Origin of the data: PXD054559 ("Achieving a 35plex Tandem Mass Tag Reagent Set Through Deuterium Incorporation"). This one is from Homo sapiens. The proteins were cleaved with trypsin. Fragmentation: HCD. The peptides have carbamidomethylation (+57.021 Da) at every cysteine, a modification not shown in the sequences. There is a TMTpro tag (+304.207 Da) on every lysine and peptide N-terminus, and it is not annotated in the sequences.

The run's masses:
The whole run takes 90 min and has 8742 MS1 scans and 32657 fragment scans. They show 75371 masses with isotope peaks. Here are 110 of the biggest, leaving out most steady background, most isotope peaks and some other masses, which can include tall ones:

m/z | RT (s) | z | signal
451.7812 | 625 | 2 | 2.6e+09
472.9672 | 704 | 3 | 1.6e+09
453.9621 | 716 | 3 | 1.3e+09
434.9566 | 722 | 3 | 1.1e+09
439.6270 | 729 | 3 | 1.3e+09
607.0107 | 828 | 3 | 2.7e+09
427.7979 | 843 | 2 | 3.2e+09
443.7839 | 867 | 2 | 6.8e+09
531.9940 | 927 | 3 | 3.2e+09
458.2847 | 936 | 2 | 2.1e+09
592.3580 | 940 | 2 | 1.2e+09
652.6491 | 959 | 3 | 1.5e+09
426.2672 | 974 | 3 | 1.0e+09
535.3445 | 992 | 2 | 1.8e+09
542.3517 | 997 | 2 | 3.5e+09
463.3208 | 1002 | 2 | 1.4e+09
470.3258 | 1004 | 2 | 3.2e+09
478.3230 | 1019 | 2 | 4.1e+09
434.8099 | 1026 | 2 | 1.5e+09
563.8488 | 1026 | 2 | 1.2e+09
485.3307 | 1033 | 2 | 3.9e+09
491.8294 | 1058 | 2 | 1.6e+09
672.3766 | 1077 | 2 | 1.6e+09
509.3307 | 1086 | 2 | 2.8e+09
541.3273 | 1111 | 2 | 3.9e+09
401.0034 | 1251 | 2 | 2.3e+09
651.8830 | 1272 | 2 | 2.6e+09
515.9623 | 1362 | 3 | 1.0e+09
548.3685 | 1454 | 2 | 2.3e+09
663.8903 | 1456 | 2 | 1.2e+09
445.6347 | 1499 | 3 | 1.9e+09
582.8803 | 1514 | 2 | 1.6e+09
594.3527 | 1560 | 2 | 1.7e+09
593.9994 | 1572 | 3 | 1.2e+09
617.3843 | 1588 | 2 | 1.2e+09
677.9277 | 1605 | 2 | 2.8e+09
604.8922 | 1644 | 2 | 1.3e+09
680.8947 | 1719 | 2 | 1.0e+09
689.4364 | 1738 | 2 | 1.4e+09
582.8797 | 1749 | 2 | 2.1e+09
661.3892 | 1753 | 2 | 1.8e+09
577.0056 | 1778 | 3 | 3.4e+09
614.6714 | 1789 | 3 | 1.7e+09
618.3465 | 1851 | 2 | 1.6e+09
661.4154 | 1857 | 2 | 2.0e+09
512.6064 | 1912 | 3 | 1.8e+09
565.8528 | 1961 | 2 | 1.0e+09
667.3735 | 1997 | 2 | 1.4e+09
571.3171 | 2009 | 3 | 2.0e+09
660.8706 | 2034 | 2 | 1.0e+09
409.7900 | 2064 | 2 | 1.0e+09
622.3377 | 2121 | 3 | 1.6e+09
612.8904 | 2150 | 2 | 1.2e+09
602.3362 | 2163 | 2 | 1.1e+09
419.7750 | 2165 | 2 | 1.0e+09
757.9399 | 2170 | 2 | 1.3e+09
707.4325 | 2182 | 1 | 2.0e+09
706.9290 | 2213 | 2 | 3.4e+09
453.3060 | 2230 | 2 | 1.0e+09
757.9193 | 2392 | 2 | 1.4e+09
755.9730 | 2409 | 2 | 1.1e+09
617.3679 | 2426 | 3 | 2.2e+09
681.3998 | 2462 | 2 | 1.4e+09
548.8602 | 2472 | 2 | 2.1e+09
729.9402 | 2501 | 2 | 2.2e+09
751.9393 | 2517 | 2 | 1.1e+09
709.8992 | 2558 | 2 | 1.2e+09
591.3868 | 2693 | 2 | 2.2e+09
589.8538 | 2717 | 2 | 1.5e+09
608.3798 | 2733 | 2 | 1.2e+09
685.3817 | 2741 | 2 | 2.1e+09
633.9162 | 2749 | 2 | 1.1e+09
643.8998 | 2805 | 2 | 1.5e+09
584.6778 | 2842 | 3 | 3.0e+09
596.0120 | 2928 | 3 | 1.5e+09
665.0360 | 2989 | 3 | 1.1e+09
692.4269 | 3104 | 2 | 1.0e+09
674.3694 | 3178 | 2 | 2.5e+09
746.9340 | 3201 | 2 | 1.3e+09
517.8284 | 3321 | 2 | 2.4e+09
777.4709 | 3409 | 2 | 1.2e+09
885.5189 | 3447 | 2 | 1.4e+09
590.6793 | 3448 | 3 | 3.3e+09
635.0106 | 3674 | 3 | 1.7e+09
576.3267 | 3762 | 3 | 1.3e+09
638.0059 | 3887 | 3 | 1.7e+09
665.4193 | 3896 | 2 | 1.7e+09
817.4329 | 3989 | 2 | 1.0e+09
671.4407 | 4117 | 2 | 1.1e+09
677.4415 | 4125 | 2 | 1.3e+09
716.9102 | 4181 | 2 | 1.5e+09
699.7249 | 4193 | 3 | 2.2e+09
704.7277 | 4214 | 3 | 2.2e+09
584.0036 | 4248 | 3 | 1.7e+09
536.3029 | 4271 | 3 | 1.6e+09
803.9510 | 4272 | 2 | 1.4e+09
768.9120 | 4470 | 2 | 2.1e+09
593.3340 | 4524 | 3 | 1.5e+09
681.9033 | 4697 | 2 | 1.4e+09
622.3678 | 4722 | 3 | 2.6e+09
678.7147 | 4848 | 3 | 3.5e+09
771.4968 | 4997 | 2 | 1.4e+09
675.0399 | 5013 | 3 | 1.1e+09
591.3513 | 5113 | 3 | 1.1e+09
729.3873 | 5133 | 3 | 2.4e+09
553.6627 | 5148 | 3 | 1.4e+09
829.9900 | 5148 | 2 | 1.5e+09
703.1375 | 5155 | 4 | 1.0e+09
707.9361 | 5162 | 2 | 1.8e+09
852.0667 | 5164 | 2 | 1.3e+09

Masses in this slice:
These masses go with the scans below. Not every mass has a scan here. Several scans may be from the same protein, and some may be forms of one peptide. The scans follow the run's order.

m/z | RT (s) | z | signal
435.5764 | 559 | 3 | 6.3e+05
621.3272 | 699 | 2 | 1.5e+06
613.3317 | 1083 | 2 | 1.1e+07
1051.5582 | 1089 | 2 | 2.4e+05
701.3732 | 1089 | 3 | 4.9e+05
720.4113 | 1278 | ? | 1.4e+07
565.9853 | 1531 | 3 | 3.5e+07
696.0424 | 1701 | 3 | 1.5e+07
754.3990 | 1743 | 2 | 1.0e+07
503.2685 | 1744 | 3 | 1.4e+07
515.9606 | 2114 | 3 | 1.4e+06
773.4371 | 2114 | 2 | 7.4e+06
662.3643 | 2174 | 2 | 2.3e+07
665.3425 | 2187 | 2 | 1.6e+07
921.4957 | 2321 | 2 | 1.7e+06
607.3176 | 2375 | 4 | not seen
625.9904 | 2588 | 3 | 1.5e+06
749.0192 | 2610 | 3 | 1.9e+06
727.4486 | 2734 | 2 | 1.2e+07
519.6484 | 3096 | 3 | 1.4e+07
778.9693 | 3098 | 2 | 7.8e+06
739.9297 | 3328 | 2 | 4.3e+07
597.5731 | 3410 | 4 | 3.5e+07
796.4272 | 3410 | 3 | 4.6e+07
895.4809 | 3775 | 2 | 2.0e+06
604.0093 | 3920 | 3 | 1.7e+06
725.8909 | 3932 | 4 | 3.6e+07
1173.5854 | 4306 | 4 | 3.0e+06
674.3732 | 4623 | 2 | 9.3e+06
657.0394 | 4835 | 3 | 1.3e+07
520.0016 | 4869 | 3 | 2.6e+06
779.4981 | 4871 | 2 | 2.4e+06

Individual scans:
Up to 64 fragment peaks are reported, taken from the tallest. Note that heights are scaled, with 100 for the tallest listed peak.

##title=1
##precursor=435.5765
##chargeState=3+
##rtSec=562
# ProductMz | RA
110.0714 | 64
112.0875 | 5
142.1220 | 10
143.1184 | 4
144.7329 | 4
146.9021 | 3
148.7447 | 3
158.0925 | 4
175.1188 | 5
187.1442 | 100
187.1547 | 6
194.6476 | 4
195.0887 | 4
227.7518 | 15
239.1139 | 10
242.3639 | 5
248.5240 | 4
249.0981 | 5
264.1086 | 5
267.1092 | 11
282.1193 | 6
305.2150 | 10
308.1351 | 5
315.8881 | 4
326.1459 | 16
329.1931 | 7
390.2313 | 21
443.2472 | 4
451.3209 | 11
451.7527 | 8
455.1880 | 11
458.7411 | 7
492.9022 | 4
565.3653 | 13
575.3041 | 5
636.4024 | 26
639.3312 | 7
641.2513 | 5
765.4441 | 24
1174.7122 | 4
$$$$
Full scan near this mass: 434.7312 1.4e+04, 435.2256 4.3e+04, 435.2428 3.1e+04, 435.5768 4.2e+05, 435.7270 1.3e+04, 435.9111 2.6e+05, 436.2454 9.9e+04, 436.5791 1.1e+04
Ranking: unidentified

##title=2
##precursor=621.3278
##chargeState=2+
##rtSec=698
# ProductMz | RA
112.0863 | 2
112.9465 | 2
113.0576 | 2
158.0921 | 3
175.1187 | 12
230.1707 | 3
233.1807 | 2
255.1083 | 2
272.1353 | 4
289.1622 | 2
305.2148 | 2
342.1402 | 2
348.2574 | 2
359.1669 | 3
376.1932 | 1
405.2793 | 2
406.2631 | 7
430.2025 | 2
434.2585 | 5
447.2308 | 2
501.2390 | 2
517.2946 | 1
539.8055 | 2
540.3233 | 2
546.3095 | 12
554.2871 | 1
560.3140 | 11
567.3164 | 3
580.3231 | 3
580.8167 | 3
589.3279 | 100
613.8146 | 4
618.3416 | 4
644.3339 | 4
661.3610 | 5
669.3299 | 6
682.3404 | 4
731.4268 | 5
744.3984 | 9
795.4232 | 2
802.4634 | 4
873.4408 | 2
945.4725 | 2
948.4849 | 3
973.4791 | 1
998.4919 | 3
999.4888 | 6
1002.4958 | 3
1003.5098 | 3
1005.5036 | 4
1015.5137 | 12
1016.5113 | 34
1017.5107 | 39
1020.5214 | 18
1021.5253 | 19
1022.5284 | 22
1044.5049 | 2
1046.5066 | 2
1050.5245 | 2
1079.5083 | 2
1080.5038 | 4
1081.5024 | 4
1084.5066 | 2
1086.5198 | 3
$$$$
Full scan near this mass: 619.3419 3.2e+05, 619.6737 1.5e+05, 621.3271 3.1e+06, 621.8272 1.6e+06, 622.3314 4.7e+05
Ranking:
  EM(+15.99)TLASNR | secure
From: Vacuolar protein sorting-associated protein 37B (VPS37B, Q9H9H4)
Peak identities: parent-64^2+ (589.3279), y1 (175.1187), y5 (560.3140), y7-64 (744.3984), a1 (406.2631), y6 (661.3610), b4-64 (731.4268), b1 (434.2585), b3-64 (618.3416), b5-64 (802.4634), y2-17 (272.1353), b3 (682.3404), y6-17 (644.3339), y3-17 (359.1669), y1-17 (158.0921), y4 (447.2308), Imm-R-17 (112.0863), y2 (289.1622), b4 (795.4232), y4-17 (430.2025), whole tag (305.2148), y3 (376.1932), b2-64 (517.2946)

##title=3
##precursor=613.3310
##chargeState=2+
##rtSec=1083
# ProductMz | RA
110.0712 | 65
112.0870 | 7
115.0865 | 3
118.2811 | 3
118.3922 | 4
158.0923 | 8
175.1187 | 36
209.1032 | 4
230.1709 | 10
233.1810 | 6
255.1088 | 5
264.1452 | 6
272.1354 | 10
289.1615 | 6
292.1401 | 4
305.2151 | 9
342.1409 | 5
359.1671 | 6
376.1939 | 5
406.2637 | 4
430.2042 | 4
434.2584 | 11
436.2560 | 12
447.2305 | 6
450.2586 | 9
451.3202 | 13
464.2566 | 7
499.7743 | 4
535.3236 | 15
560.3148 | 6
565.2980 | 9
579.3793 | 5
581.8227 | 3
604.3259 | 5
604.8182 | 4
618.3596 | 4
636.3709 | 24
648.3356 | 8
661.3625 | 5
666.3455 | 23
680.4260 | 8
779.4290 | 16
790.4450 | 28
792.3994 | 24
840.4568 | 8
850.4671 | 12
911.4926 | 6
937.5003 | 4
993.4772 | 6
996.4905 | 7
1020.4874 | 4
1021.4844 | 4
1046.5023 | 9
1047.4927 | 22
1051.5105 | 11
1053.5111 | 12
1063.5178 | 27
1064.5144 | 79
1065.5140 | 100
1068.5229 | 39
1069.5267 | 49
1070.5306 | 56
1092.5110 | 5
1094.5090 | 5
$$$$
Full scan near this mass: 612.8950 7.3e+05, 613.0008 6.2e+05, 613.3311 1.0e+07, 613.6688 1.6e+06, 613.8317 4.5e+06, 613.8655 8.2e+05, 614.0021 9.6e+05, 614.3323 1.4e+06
Compared with scan 2, the neutral mass is about 15.99 Da lighter. The peaks in common include that scan's b1, y1, y2, y3, y4, y5 and y6. Moved by the same mass: scan 2's b3 to 666.3455, b4 to 779.4290.
Ranking:
  EMTLASNR | secure
From: Vacuolar protein sorting-associated protein 37B (VPS37B, Q9H9H4)
Peak identities: y1 (175.1187), y7 (792.3994), b3 (666.3455), b4 (779.4290), b5 (850.4671), b1 (434.2584), y2-17 (272.1354), whole tag (305.2151), b2 (565.2980), y1-17 (158.0923), b3-18 (648.3356), Imm-R-17 (112.0870), y5 (560.3148), y3-17 (359.1671), y4 (447.2305), y2 (289.1615), y3 (376.1939), y6 (661.3625), parent-18^2+ (604.3259), b6 (937.5003), a1 (406.2637), parent-17^2+ (604.8182), y4-17 (430.2042)

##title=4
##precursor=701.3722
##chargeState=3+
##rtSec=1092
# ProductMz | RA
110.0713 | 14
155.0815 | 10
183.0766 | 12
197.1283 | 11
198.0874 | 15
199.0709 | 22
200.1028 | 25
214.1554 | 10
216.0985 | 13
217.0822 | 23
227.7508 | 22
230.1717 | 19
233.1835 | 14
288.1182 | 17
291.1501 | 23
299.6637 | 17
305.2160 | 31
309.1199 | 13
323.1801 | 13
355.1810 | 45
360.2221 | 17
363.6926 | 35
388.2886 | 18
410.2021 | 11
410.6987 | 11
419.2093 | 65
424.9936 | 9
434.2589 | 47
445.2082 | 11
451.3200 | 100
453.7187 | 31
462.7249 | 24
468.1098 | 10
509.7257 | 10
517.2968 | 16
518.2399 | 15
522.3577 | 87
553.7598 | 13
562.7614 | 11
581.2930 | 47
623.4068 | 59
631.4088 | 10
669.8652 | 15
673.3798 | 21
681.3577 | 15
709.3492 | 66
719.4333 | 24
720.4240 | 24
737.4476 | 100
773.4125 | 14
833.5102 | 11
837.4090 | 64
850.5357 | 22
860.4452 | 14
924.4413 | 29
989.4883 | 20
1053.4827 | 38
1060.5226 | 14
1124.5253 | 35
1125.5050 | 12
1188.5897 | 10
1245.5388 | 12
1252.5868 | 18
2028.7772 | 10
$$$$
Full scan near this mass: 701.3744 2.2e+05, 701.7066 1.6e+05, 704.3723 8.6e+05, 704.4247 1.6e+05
Ranking:
  EM(+15.99)QQSEAQINTAK | secure
From: Probable ATP-dependent RNA helicase DDX27 (DDX27, Q96GQ7)
Peak identities: y4 (737.4476), y1 (451.3200), y2 (522.3577), b3 (709.3492), b4 (837.4090), y3 (623.4068), b2 (581.2930), b1 (434.2589), b6 (1053.4827), b7 (1124.5253), whole tag (305.2160), b5 (924.4413), internal AQ (200.1028), y4-17 (720.4240), y4-18 (719.4333), internal SE (217.0822), internal SE-18 (199.0709), y5 (850.5357), b6-64 (989.4883), b8 (1252.5868), y4-18^2+ (360.2221), internal SEA (288.1182), b2-64 (517.2968), a3 (681.3577), internal QS-18 (198.0874), b7-64 (1060.5226), b5-64 (860.4452), b4-64 (773.4125), internal QS (216.0985), y5-17 (833.5102), b8-64 (1188.5897)

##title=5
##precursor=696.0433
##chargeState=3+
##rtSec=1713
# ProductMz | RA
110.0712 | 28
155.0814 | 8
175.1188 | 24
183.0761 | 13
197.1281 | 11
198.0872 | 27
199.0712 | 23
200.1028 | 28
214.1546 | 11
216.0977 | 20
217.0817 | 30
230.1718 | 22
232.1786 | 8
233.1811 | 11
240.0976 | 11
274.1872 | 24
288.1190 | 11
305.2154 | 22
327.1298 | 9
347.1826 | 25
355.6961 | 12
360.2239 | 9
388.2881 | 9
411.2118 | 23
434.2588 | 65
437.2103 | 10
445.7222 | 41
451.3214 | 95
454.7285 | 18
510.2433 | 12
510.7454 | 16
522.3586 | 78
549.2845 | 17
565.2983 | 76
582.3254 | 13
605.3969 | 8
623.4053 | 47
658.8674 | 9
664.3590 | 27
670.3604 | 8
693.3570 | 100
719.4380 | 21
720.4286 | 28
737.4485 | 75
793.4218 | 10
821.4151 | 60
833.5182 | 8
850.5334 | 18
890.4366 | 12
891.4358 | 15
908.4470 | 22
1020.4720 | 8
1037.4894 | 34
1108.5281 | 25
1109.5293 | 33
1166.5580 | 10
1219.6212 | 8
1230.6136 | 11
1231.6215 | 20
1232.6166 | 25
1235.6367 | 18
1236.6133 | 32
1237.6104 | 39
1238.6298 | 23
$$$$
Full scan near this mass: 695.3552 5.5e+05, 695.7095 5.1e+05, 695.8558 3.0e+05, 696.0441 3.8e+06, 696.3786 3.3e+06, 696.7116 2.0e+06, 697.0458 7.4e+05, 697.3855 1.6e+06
Compared with scan 4, this peptide measures about 15.99 Da lighter. Shared peaks include scan 4's b1, y1, y2, y3, y4 and y5. Shifted by that mass: that scan's b2 to 565.2983, b3 to 693.3570, b4 to 821.4151, b5 to 908.4470, b6 to 1037.4894.
Ranking:
  EMQQSEAQINTAK | secure
From: Probable ATP-dependent RNA helicase DDX27 (DDX27, Q96GQ7)
Peak identities: b3 (693.3570), y1 (451.3214), y2 (522.3586), b2 (565.2983), y4 (737.4485), b1 (434.2588), b4 (821.4151), y3 (623.4053), b6 (1037.4894), b7 13C (1109.5293), internal SE (217.0817), internal AQ (200.1028), y4-17 (720.4286), internal QS-18 (198.0872), b7 (1108.5281), internal SE-18 (199.0712), whole tag (305.2154), b5 (908.4470), y4-18 (719.4380), internal QS (216.0977), y5 (850.5334), b5-18 (890.4366), internal SEA (288.1190), a4 (793.4218), y4-18^2+ (360.2239), b6-17 (1020.4720), y3-18 (605.3969)

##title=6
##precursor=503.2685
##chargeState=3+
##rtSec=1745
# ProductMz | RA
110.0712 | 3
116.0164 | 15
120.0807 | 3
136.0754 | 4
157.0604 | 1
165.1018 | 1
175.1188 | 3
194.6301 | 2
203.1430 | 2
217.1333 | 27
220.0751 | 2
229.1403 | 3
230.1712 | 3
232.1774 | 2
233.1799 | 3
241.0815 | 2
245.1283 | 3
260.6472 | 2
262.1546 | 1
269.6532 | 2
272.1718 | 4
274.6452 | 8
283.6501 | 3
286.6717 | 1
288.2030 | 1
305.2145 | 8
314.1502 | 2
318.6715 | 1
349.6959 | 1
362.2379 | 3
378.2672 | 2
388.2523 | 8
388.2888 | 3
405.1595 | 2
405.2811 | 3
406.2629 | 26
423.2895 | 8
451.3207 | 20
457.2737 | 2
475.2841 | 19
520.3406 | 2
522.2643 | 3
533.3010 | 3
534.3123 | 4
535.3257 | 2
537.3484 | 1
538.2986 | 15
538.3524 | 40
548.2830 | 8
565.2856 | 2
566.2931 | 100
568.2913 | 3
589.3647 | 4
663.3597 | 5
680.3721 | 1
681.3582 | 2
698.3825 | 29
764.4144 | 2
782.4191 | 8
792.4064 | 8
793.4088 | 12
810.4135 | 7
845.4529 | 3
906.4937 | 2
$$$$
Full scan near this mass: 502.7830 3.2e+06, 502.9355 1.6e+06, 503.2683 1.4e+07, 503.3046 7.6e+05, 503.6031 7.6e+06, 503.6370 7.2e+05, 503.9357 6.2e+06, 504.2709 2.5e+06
Ranking:
  TCPFCSK | secure
From: Prostaglandin E synthase 2 (PTGES2, Q9H7Z7)
Peak identities: b2 (566.2931), y2 (538.3524), y3 (698.3825), internal PF-28 (217.1333), b1 (406.2629), y1 (451.3207), a2 (538.2986), b4-18 (792.4064), b2-18 (548.2830), whole tag (305.2145), a4 (782.4191), b4 (810.4135), Imm-F (120.0807), y4 (845.4529), internal PF (245.1283), a1 (378.2672), y2-18 (520.3406), y3-17 (681.3582), internal CPF (405.1595), y3-18 (680.3721), y3^2+ (349.6959)

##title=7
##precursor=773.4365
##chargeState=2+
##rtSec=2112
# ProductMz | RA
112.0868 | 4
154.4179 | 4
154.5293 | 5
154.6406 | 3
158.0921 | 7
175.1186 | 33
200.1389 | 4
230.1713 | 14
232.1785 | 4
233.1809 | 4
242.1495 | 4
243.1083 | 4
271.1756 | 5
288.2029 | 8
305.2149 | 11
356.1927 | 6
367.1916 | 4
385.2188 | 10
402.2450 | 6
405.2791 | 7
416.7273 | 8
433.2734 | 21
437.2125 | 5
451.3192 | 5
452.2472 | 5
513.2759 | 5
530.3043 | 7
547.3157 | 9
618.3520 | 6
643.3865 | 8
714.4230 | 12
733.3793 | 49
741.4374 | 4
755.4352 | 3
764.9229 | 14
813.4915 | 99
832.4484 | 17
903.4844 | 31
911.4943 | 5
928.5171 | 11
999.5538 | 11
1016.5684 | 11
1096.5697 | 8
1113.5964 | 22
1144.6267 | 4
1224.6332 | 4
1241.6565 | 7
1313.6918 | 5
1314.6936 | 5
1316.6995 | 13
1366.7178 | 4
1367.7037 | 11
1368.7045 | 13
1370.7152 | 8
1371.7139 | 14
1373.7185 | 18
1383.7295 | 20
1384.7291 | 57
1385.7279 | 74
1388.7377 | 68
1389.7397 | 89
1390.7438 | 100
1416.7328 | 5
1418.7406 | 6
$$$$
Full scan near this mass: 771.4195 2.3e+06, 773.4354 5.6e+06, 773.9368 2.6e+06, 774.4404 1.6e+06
Ranking:
  QNADVALQNLR | secure
From: Endosome-associated-trafficking regulator 1 (ENTR1, Q96C92)
Peak identities: y7 (813.4915), b4 (733.3793), y1 (175.1186), b6 (903.4844), y10 (1113.5964), b1 (433.2734), b5 (832.4484), parent-17^2+ (764.9229), y6 (714.4230), y8 (928.5171), b7 (1016.5684), y9 (999.5538), whole tag (305.2149), y3-17 (385.2188), b2 (547.3157), y10-17 (1096.5697), y5 (643.3865), y2 (288.2029), y4 (530.3043), a1 (405.2791), y1-17 (158.0921), y3 (402.2450), internal LQN (356.1927), b3 (618.3520), y2-17 (271.1756), y4-17 (513.2759), y8-17 (911.4943), b8 (1144.6267), internal LQ (242.1495), internal QN (243.1083), Imm-R-17 (112.0868)

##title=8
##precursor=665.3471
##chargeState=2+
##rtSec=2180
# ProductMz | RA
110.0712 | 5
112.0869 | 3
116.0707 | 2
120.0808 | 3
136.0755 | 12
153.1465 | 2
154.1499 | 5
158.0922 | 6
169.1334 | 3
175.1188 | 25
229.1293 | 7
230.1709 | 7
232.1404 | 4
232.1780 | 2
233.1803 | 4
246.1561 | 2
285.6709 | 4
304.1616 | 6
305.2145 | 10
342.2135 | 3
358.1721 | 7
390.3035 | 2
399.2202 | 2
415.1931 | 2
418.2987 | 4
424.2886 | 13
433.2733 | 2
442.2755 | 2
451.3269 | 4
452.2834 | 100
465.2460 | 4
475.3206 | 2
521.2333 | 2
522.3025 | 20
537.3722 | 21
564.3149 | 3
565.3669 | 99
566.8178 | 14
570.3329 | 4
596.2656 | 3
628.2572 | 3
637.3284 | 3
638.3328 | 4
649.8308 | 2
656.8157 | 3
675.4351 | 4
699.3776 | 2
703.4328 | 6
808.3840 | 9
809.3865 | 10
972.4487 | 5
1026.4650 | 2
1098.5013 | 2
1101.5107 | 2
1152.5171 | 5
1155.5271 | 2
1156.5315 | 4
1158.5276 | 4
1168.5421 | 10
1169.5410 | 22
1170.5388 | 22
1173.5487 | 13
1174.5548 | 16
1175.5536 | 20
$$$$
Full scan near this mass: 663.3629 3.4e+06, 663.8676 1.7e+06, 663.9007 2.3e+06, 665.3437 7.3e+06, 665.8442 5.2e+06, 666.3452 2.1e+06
Ranking:
  CVEDYLAR | probable
From: Transforming acidic coiled-coil-containing protein 3 (TACC3, Q9Y6A5)
Peak identities: y1 (175.1188), y4 (522.3025), Imm-Y (136.0755), whole tag (305.2145), b4 (808.3840), y2-17 (229.1293), y1-17 (158.0922), b1 (465.2460), Imm-R-17 (112.0869), y5 (637.3284), y3-17 (342.2135), b2 (564.3149), y2 (246.1561)

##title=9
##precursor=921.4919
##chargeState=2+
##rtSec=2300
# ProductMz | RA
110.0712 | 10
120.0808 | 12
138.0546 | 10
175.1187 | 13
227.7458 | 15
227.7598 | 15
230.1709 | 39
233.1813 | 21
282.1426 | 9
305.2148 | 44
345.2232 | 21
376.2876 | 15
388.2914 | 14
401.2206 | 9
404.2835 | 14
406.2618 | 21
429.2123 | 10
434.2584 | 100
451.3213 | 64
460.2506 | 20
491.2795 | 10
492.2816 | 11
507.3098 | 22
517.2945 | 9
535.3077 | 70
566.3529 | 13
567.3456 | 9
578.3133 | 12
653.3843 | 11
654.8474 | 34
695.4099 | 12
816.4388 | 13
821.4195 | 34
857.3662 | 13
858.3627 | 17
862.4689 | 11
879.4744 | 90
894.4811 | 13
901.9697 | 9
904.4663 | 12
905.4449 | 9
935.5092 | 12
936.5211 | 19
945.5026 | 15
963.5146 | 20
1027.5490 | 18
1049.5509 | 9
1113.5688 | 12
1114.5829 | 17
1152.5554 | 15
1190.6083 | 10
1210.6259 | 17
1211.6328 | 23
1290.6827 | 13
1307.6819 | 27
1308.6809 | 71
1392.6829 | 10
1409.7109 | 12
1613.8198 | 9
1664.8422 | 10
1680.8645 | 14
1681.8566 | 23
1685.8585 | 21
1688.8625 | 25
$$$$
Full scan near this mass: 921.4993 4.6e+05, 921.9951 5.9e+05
Ranking:
  ETPPSFPESDK | secure
From: tRNA (carboxymethyluridine(34)-5-O)-methyltransferase ALKBH8 (ALKBH8, Q96BT7)
Peak identities: b1 (434.2584), y5 (879.4744), b2 (535.3077), y1 (451.3213), whole tag (305.2148), y9 (1307.6819), y8 13C (1211.6328), a2 (507.3098), a1 (406.2618), b6 (963.5146), y8 (1210.6259), b6-18 (945.5026), y2 (566.3529), b5 (816.4388), y7 (1113.5688), Imm-F (120.0808), y3 (653.3843), internal PPSF (429.2123), b2-18 (517.2945)

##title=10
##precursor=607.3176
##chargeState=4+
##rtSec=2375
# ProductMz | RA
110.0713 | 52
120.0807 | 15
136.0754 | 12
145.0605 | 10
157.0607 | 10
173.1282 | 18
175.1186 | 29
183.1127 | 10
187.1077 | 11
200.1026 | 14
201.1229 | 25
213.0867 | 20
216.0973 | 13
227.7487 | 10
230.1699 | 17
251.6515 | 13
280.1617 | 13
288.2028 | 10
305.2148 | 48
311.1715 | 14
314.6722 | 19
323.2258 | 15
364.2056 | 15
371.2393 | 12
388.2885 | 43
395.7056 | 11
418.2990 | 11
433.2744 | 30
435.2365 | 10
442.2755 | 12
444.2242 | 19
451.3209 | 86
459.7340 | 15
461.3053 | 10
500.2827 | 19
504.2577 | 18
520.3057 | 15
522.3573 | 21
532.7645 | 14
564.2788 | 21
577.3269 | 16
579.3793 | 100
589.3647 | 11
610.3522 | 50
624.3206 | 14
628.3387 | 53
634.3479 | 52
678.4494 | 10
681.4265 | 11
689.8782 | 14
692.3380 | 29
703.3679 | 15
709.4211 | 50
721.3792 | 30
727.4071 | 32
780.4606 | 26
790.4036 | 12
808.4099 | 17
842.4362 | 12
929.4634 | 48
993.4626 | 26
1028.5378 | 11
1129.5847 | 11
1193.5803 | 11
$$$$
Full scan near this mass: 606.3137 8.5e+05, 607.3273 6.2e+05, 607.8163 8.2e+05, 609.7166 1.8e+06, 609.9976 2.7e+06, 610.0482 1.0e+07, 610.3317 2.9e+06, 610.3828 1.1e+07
Ranking:
  FTGVASGSTGSTGSCSVGAK | probable
From: Serine/threonine-protein kinase tousled-like 1 (TLK1, Q9UKI8)
Peak identities: y3 (579.3793), y1 (451.3209), b3 (610.3522), b4 (709.4211), whole tag (305.2148), b5 (780.4606), y2 (522.3573), Imm-F (120.0807), internal ASG (216.0973), a4 (681.4265), y4 (678.4494)

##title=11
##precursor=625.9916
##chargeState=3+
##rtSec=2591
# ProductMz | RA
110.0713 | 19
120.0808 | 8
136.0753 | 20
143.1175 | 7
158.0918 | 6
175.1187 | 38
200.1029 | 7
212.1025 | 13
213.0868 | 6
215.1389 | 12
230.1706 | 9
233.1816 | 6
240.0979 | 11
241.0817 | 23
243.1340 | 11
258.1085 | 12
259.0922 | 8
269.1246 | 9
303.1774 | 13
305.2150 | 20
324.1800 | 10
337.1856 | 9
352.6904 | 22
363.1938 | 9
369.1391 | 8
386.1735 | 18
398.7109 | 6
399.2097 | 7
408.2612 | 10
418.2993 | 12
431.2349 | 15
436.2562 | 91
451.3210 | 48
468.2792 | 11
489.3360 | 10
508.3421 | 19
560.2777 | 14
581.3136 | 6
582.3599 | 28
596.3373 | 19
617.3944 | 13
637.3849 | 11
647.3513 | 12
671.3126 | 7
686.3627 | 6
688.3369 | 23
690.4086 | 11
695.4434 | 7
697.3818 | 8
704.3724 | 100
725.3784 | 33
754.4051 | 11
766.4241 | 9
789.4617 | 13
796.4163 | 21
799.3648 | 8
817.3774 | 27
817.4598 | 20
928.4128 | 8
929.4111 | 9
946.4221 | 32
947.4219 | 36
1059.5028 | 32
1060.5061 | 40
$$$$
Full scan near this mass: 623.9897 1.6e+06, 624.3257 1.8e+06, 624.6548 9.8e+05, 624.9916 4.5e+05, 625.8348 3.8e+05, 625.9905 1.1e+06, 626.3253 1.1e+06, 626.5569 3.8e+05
Ranking:
  MPNGILEEQEQQR | secure
From: Receptor-type tyrosine-protein phosphatase epsilon (PTPRE, P23469)
Peak identities: b4 (704.3724), b1 (436.2562), y8 13C (1060.5061), y1 (175.1187), y7 13C (947.4219), y7 (946.4221), y8 (1059.5028), y6 (817.3774), internal EE-18 (241.0817), y5 (688.3369), b5 (817.4598), whole tag (305.2150), y3 (431.2349), y4 (560.2777), a5 (789.4617), y2 (303.1774), internal PN (212.1025), internal EQ (258.1085), internal LE-28 (215.1389), b3 (647.3513), internal LE (243.1340), internal EQ-18 (240.0979), a1 (408.2612), internal PNG (269.1246), y7-18 13C (929.4111), y6-18 (799.3648), internal EE (259.0922), y7-18 (928.4128), y5-17 (671.3126), y1-17 (158.0918), b4-18 (686.3627)

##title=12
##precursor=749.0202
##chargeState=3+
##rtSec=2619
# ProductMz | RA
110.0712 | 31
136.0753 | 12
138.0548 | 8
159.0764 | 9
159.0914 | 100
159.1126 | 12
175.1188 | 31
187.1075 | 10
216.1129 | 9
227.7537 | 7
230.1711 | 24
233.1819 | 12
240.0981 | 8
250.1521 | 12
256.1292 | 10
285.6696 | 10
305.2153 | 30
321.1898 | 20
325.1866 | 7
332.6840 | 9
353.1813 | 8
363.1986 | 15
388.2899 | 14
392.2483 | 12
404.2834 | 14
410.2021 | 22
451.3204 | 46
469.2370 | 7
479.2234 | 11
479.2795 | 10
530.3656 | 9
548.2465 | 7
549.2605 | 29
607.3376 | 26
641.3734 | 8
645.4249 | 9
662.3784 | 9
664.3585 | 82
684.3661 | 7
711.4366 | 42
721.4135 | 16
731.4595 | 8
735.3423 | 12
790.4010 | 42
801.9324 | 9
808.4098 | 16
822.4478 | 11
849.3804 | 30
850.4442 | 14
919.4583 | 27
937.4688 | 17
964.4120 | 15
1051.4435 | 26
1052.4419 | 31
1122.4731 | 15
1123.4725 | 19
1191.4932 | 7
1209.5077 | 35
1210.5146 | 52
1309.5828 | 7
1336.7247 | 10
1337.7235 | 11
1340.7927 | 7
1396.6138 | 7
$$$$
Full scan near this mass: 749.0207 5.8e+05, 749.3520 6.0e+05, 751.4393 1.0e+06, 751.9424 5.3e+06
Ranking:
  SSQGWSVSASDNWGETSR | secure
From: Trinucleotide repeat-containing gene 6A protein (TNRC6A, Q8NDV7)
Peak identities: Imm-W (159.0914), b4 (664.3585), y11 13C (1210.5146), y11 (1209.5077), y9 13C (1052.4419), y1 (175.1188), whole tag (305.2153), y7 (849.3804), y5 (549.2605), b6-18 (919.4583), y9 (1051.4435), b3 (607.3376), y10 13C (1123.4725), b6 (937.4688), y8 (964.4120), y3 (363.1986), y10 (1122.4731), b5 (850.4442), internal SV-28 (159.1126), b1 (392.2483), y6 (735.3423), a5 (822.4478), internal SV (187.1075), b2 (479.2795), internal SA (159.0764), y11-18 (1191.4932)

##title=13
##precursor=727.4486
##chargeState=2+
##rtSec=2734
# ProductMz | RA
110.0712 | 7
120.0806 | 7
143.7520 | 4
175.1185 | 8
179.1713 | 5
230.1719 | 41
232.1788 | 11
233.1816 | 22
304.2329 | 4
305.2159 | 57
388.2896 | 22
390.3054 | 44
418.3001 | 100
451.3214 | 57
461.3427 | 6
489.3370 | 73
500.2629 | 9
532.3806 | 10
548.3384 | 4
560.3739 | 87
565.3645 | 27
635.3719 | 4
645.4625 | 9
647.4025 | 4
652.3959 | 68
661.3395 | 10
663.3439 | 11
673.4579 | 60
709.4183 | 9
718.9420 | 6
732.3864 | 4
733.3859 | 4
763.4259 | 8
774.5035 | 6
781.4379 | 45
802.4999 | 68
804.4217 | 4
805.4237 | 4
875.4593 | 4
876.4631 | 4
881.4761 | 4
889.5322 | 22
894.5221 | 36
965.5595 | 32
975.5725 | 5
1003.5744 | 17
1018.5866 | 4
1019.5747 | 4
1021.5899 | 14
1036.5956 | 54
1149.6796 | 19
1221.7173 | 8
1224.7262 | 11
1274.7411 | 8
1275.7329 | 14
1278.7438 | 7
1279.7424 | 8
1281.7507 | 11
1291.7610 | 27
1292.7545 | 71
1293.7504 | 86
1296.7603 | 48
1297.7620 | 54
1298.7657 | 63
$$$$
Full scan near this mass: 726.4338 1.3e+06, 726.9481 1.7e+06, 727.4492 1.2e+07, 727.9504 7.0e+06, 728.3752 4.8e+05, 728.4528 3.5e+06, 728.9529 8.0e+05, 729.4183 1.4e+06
Ranking:
  LAALESNK | secure
From: Serine/threonine-protein kinase tousled-like 1 (TLK1, Q9UKI8)
Peak identities: b1 (418.3001), b3 (560.3739), b2 (489.3370), y3 (652.3959), b5 (802.4999), b4 (673.4579), whole tag (305.2159), y1 (451.3214), y7 (1036.5956), y4 (781.4379), a1 (390.3054), y5 (894.5221), y6 (965.5595), y2 (565.3645), b6 (889.5322), b7 (1003.5744), a3 (532.3806), a4 (645.4625), y4-18 (763.4259), a2 (461.3427), a5 (774.5035), parent-17^2+ (718.9420), y7-17 (1019.5747), y2-17 (548.3384), y3-17 (635.3719), y7-18 (1018.5866)

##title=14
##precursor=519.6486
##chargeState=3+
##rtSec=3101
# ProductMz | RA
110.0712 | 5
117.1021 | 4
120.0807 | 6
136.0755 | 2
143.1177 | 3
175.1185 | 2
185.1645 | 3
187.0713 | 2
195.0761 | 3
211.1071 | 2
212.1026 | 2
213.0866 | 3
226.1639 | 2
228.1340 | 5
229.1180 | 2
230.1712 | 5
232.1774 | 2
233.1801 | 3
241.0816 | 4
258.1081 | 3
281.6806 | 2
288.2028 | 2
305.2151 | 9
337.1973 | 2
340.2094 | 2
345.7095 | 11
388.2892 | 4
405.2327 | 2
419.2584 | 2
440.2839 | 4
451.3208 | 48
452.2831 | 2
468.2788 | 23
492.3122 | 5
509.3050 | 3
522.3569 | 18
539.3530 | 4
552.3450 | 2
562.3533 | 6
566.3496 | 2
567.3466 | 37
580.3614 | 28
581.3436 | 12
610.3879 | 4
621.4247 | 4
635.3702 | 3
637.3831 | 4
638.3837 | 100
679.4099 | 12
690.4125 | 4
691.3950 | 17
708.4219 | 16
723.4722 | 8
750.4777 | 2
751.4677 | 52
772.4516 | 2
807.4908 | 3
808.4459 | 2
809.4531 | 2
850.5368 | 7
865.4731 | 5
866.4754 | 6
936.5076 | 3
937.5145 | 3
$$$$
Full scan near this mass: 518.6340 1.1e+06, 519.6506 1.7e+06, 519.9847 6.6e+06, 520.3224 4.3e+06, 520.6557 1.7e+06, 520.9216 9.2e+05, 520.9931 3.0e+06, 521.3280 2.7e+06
Ranking:
  FGAVEGAVAK | secure
From: Prostaglandin E synthase 2 (PTGES2, Q9H7Z7)
Peak identities: y1 (451.3208), y2 (522.3569), b4 (679.4099), whole tag (305.2151), Imm-F (120.0807), b6 (865.4731), y3 (621.4247), b7 13C (937.5145), b7 (936.5076), b2 (509.3050), a3 (552.3450), y1^2+ (226.1639), b5 (808.4459), b1 (452.2831)

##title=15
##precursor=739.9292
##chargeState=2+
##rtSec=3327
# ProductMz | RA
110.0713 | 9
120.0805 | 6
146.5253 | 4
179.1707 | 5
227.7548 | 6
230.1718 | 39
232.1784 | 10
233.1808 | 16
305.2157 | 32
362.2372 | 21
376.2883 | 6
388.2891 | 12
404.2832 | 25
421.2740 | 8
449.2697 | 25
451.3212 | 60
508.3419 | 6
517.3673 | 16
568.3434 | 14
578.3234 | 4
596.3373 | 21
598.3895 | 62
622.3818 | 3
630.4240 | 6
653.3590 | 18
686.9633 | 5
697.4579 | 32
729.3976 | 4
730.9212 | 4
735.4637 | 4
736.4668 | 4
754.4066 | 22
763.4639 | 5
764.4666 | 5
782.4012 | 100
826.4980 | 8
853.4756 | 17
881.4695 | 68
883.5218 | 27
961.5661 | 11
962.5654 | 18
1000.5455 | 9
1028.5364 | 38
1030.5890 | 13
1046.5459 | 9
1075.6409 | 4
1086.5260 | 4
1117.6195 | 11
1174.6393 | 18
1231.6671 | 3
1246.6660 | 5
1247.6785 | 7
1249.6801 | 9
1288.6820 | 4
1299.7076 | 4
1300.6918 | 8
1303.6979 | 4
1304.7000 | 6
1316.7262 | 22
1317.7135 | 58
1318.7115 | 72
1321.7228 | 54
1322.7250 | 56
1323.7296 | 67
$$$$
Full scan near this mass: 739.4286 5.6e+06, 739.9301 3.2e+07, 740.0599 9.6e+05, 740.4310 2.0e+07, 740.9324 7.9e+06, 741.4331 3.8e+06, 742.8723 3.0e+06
Ranking:
  GSFGEVFK | secure
From: Serine/threonine-protein kinase 26 (STK26, Q9P289) (or a close relative)
Peak identities: b5 (782.4012), b6 (881.4695), y2 (598.3895), y1 (451.3212), b7 (1028.5364), whole tag (305.2157), y3 (697.4579), y5 (883.5218), b2 (449.2697), a5 (754.4066), b1 (362.2372), b3 (596.3373), b4 (653.3590), a6 (853.4756), a3 (568.3434), y6 (1030.5890), y7 (1117.6195), a7 (1000.5455), y4 (826.4980), a2 (421.2740), Imm-F (120.0805), parent-18^2+ (730.9212), b3-18 (578.3234)

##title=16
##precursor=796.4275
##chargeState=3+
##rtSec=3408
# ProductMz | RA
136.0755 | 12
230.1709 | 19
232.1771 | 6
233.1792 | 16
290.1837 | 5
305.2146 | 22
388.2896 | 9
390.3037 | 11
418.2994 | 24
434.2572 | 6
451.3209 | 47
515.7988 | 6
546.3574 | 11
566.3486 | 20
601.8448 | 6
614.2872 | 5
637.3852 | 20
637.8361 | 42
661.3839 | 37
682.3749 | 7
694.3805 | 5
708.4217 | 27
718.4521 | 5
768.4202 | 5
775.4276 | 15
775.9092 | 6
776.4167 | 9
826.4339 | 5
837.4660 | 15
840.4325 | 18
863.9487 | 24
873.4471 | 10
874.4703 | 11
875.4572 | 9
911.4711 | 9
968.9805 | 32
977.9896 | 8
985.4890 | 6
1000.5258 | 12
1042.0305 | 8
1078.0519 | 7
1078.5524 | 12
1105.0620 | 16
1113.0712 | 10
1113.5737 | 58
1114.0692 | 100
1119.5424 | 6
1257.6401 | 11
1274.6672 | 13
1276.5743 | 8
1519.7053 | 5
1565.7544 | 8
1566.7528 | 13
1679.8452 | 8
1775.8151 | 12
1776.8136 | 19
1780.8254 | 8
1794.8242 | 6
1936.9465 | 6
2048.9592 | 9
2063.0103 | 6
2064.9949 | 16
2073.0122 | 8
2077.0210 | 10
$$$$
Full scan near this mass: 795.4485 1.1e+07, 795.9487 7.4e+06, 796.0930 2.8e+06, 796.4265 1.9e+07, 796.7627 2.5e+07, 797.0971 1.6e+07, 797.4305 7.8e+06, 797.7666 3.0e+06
Ranking:
  LQDNVREDLYEAADK | secure
From: Prostaglandin E synthase 2 (PTGES2, Q9H7Z7)
Peak identities: y1 (451.3209), b8^2+ (637.8361), b3 (661.3839), b14^2+ (968.9805), y4 (708.4217), b1 (418.2994), y12^2+ (863.9487), whole tag (305.2146), y3 (637.3852), y2 (566.3486), b11^2+ (840.4325), b4 (775.4276), y5 (837.4660), b8 (1274.6672), Imm-Y (136.0755), y6 (1000.5258), a1 (390.3037), b2 (546.3574), b8-17 (1257.6401), b10^2+ 13C (776.4167), b13^2+ (911.4711), b11 (1679.8452), y14^2+ (985.4890), b10^2+ (775.9092), b14 (1936.9465), b6^2+ (515.7988), b9^2+ (694.3805)

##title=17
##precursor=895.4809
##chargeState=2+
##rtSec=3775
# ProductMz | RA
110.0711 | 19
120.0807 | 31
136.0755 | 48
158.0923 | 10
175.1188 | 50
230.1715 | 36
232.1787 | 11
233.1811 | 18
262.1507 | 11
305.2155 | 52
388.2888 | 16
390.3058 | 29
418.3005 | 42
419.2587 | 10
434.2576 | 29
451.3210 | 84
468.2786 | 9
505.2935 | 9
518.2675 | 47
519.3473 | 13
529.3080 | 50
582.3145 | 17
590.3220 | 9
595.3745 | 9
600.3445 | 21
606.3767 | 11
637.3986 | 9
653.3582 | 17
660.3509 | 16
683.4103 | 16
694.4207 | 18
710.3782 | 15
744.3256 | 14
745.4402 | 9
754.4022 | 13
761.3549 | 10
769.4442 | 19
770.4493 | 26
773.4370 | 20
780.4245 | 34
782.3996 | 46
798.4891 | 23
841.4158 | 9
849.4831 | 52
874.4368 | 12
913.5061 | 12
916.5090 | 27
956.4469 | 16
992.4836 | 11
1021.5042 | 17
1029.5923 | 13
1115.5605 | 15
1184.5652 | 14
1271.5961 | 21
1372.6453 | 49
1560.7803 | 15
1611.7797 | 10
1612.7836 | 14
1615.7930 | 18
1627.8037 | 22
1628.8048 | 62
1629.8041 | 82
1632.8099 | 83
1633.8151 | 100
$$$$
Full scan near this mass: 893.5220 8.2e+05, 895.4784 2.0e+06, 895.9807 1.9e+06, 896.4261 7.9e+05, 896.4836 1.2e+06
Ranking:
  ITSYFLNEGSQAR | probable
From: Ribonuclease H2 subunit A (RNASEH2A, O75792)
Peak identities: whole tag (305.2155), y1 (175.1188), y12 (1372.6453), Imm-Y (136.0755), y5 (518.2675), b1 (418.3005), Imm-F (120.0807), a1 (390.3058), b5 (916.5090), y11 (1271.5961), b4 (769.4442), y9 (1021.5042), y10 (1184.5652), y7-17 (744.3256), b2 (519.3473), b6 (1029.5923), y8 (874.4368), b3 (606.3767), y7 (761.3549), y1-17 (158.0923)

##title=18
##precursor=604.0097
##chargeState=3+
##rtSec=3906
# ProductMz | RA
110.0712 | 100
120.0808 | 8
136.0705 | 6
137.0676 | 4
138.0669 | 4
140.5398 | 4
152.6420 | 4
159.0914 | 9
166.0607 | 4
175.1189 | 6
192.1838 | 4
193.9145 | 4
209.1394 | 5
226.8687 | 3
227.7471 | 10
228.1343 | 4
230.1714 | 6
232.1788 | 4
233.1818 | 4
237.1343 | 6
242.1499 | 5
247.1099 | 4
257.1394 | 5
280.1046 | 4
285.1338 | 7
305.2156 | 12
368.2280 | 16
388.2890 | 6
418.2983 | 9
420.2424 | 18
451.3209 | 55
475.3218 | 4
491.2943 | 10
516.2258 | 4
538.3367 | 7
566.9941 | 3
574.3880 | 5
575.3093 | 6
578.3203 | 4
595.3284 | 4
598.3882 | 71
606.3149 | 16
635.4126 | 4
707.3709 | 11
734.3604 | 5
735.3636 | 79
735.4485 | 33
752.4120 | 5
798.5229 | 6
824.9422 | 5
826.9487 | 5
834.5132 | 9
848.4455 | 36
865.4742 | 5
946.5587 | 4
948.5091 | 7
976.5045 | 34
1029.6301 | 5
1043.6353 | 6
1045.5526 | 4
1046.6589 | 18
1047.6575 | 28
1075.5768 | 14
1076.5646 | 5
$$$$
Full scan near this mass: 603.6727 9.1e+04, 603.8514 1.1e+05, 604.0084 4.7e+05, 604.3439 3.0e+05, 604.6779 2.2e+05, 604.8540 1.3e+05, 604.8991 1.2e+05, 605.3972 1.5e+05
Ranking:
  DWELQVHFK | secure
From: VIP36-like protein (LMAN2L, Q9H0V9)
Peak identities: Imm-H (110.0712), b3 (735.3636), y2 (598.3882), y1 (451.3209), b4 (848.4455), b5 (976.5045), y3 (735.4485), b1 (420.2424), y3^2+ (368.2280), b6 (1075.5768), whole tag (305.2156), a3 (707.3709), Imm-W (159.0914), y4 (834.5132), Imm-F (120.0808), internal HF (285.1338), a5 (948.5091), y6^2+ (538.3367), internal VH (237.1343), internal HF-28 (257.1394), internal LQ (242.1499), internal VH-28 (209.1394), internal QV (228.1343), a2 (578.3203)

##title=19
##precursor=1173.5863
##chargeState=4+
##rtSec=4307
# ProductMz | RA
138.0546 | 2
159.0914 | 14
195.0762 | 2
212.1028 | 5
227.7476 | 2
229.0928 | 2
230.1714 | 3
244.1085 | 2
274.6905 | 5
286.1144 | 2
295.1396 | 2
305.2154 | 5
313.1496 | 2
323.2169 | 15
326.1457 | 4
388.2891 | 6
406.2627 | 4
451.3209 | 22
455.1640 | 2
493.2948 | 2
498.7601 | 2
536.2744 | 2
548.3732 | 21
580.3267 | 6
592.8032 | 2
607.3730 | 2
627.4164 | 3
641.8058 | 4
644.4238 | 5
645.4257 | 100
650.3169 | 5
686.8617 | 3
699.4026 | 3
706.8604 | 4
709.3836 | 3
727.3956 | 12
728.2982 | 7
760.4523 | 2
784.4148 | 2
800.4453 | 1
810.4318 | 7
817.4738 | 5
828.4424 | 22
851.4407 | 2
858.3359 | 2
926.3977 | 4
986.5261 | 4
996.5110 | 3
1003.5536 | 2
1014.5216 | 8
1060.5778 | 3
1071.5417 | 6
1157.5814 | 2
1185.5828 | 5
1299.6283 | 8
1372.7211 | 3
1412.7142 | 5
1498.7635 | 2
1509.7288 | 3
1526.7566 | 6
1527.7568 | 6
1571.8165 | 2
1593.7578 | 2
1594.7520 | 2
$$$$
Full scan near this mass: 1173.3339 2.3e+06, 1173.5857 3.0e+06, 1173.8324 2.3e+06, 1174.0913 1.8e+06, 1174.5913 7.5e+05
Ranking:
  TSSFTWGNNINPNNSSGWDESSKPTPSQGWGDPPK isolated at M+2 | probable
From: Trinucleotide repeat-containing gene 6A protein (TNRC6A, Q8NDV7)
Peak identities: y3 (645.4257), b5 (828.4424), y1 (451.3209), y2 (548.3732), y3^2+ (323.2169), Imm-W (159.0914), b4 (727.3956), b9 (1299.6283), b6 (1014.5216), b5-18 (810.4318), b11 13C (1527.7568), b3 (580.3267), b11 (1526.7566), b7 (1071.5417), b10 (1412.7142), internal NP (212.1028), whole tag (305.2154), y2^2+ (274.6905), y5 (817.4738), b8 (1185.5828), b1 (406.2627), internal NPN (326.1457), y6-17 (986.5261), a4 (699.4026), y10 (1372.7211), b6-18 (996.5110), y7 (1060.5778), y3-18 (627.4164), b4-18 (709.3836), y10^2+ (686.8617), b11-17 (1509.7288), y4 (760.4523), b2 (493.2948), internal NN (229.0928), y6 (1003.5536), internal GNN (286.1144), internal PSQ (313.1496), internal WG (244.1085), internal PSQ-18 (295.1396), a11 (1498.7635), internal SSK (607.3730), y5-17 (800.4453)

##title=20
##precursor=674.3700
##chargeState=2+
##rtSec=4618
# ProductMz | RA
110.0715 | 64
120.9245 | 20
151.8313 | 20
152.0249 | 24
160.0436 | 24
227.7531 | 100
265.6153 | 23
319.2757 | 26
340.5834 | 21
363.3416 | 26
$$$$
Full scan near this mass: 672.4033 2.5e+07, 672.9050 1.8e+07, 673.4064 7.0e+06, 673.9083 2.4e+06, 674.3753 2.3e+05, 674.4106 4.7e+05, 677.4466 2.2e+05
Ranking: not identified

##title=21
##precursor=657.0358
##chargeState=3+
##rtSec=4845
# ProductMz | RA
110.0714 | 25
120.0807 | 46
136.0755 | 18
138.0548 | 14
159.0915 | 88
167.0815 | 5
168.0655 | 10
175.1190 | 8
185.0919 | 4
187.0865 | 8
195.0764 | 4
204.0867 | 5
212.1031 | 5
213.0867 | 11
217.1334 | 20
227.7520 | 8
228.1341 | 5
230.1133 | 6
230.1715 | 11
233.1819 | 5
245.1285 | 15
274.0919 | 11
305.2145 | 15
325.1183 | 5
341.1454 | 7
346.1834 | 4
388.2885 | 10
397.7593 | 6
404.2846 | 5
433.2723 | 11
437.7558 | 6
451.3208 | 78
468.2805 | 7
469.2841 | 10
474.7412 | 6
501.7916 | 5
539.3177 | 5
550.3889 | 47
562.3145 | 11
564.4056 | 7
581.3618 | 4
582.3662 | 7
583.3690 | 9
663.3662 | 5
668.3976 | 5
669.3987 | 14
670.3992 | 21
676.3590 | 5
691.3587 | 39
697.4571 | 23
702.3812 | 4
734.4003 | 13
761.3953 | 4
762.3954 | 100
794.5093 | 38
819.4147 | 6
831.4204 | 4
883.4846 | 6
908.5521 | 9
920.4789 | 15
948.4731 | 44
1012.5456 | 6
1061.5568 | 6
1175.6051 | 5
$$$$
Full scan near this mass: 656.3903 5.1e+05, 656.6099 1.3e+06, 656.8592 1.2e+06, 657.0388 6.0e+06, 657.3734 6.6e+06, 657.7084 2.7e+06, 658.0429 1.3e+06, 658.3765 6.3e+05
Ranking:
  QEEAWINPFVK | probable
From: Trinucleotide repeat-containing gene 6A protein (TNRC6A, Q8NDV7)
Peak identities: b4 (762.3954), Imm-W (159.0915), y1 (451.3208), y2 (550.3889), Imm-F (120.0807), b5 (948.4731), b3 (691.3587), y4 (794.5093), y3 (697.4571), internal PF-28 (217.1334), internal PF (245.1285), whole tag (305.2145), a5 (920.4789), a4 (734.4003), b2 (562.3145), b1 (433.2723), y5 (908.5521), b6 (1061.5568), y4^2+ (397.7593), b7 (1175.6051), a3 (663.3662), internal IN (228.1341), internal NP (212.1031)

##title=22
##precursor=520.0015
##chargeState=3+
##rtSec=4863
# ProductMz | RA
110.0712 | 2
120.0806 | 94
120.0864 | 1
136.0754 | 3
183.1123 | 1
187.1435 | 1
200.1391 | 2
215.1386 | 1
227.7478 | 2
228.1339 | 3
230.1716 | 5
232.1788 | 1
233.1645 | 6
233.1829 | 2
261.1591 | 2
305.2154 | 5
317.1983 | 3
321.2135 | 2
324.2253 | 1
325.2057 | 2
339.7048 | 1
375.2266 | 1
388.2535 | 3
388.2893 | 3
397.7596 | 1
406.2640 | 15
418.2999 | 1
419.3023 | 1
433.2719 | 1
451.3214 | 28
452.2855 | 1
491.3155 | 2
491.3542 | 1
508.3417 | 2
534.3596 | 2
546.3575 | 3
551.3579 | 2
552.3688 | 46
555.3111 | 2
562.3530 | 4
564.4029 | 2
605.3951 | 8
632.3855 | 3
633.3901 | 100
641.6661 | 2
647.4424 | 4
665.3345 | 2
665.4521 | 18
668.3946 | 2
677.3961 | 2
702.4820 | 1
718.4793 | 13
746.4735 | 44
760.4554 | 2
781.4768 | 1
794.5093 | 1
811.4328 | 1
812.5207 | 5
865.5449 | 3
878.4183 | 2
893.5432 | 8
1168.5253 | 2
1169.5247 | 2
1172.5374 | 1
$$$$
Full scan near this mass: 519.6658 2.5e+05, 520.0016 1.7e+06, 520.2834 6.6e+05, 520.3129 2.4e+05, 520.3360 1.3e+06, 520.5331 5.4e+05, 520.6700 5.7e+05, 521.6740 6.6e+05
Ranking:
  TLNIFLTK | secure
From: Serine/threonine-protein kinase Nek9 (NEK9, Q8TD19)
Peak identities: b3 (633.3901), Imm-F (120.0806), y2 (552.3688), b4 (746.4735), y1 (451.3214), y3 (665.4521), b1 (406.2640), a4 (718.4793), b5 (893.5432), a3 (605.3951), internal IF-28 (233.1645), y4 (812.5207), whole tag (305.2154), y3-18 (647.4424), a5 (865.5449), internal LN (228.1339), y2-18 (534.3596), internal LN-28 (200.1391), internal IF (261.1591), internal LT (215.1386), a2 (491.3542), y3-18^2+ (324.2253), internal LT-28 (187.1435), y4-18 (794.5093), y4-18^2+ (397.7596)

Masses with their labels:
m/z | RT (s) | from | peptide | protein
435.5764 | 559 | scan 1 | unassigned | -
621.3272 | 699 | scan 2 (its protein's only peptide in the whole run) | EM(+15.99)TLASNR | VPS37B (rests on one peptide)
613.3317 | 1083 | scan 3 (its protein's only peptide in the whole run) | EMTLASNR | VPS37B (rests on one peptide)
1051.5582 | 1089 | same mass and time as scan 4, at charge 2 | EM(+15.99)QQSEAQINTAK | DDX27
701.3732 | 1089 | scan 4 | EM(+15.99)QQSEAQINTAK | DDX27
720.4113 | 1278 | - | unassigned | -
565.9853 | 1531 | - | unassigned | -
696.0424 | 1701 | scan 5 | EMQQSEAQINTAK | DDX27
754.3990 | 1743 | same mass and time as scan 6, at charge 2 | TCPFCSK | PTGES2
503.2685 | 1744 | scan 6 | TCPFCSK | PTGES2
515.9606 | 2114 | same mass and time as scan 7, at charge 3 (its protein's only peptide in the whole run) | QNADVALQNLR | ENTR1 (rests on one peptide)
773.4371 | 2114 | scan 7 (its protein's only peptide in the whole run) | QNADVALQNLR | ENTR1 (rests on one peptide)
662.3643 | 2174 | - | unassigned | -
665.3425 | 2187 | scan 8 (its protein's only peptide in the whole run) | CVEDYLAR | TACC3 (rests on one peptide)
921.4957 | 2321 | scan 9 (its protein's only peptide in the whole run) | ETPPSFPESDK | ALKBH8 (rests on one peptide)
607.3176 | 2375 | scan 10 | FTGVASGSTGSTGSCSVGAK | TLK1
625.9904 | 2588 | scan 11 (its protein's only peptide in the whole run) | MPNGILEEQEQQR | PTPRE (rests on one peptide)
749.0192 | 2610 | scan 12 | SSQGWSVSASDNWGETSR | TNRC6A
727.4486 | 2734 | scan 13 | LAALESNK | TLK1
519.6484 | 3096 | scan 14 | FGAVEGAVAK | PTGES2
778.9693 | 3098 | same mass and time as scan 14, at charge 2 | FGAVEGAVAK | PTGES2
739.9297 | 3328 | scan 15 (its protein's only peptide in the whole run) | GSFGEVFK | STK26 (or a close relative) (rests on one peptide)
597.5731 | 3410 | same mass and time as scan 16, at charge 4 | LQDNVREDLYEAADK | PTGES2
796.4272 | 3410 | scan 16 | LQDNVREDLYEAADK | PTGES2
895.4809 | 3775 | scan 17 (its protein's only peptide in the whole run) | ITSYFLNEGSQAR | RNASEH2A (rests on one peptide)
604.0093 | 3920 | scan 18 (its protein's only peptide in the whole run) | DWELQVHFK | LMAN2L (rests on one peptide)
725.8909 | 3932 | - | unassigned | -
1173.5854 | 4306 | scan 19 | TSSFTWGNNINPNNSSGWDESSKPTPSQGWGDPPK isolated at M+2 | TNRC6A
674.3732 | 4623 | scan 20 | unassigned | -
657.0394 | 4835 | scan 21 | QEEAWINPFVK | TNRC6A
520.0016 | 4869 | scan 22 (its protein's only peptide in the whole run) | TLNIFLTK | NEK9 (rests on one peptide)
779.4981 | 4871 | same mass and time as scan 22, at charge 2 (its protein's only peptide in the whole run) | TLNIFLTK | NEK9 (rests on one peptide)

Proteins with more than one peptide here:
- Scans 6, 14 and 16: 3 peptides of Prostaglandin E synthase 2 (PTGES2, Q9H7Z7). These scans cover residues 109-115, 270-279 and 299-313 of its 377 residues.
- Scans 10 and 13: 2 peptides of Serine/threonine-protein kinase tousled-like 1 (TLK1, Q9UKI8). These scans cover residues 67-86 and 221-228 of its 766 residues.
- Scans 12, 19 and 21: 3 peptides of Trinucleotide repeat-containing gene 6A protein (TNRC6A, Q8NDV7). These scans cover residues 845-862, 893-927 and 1196-1206 of its 1962 residues.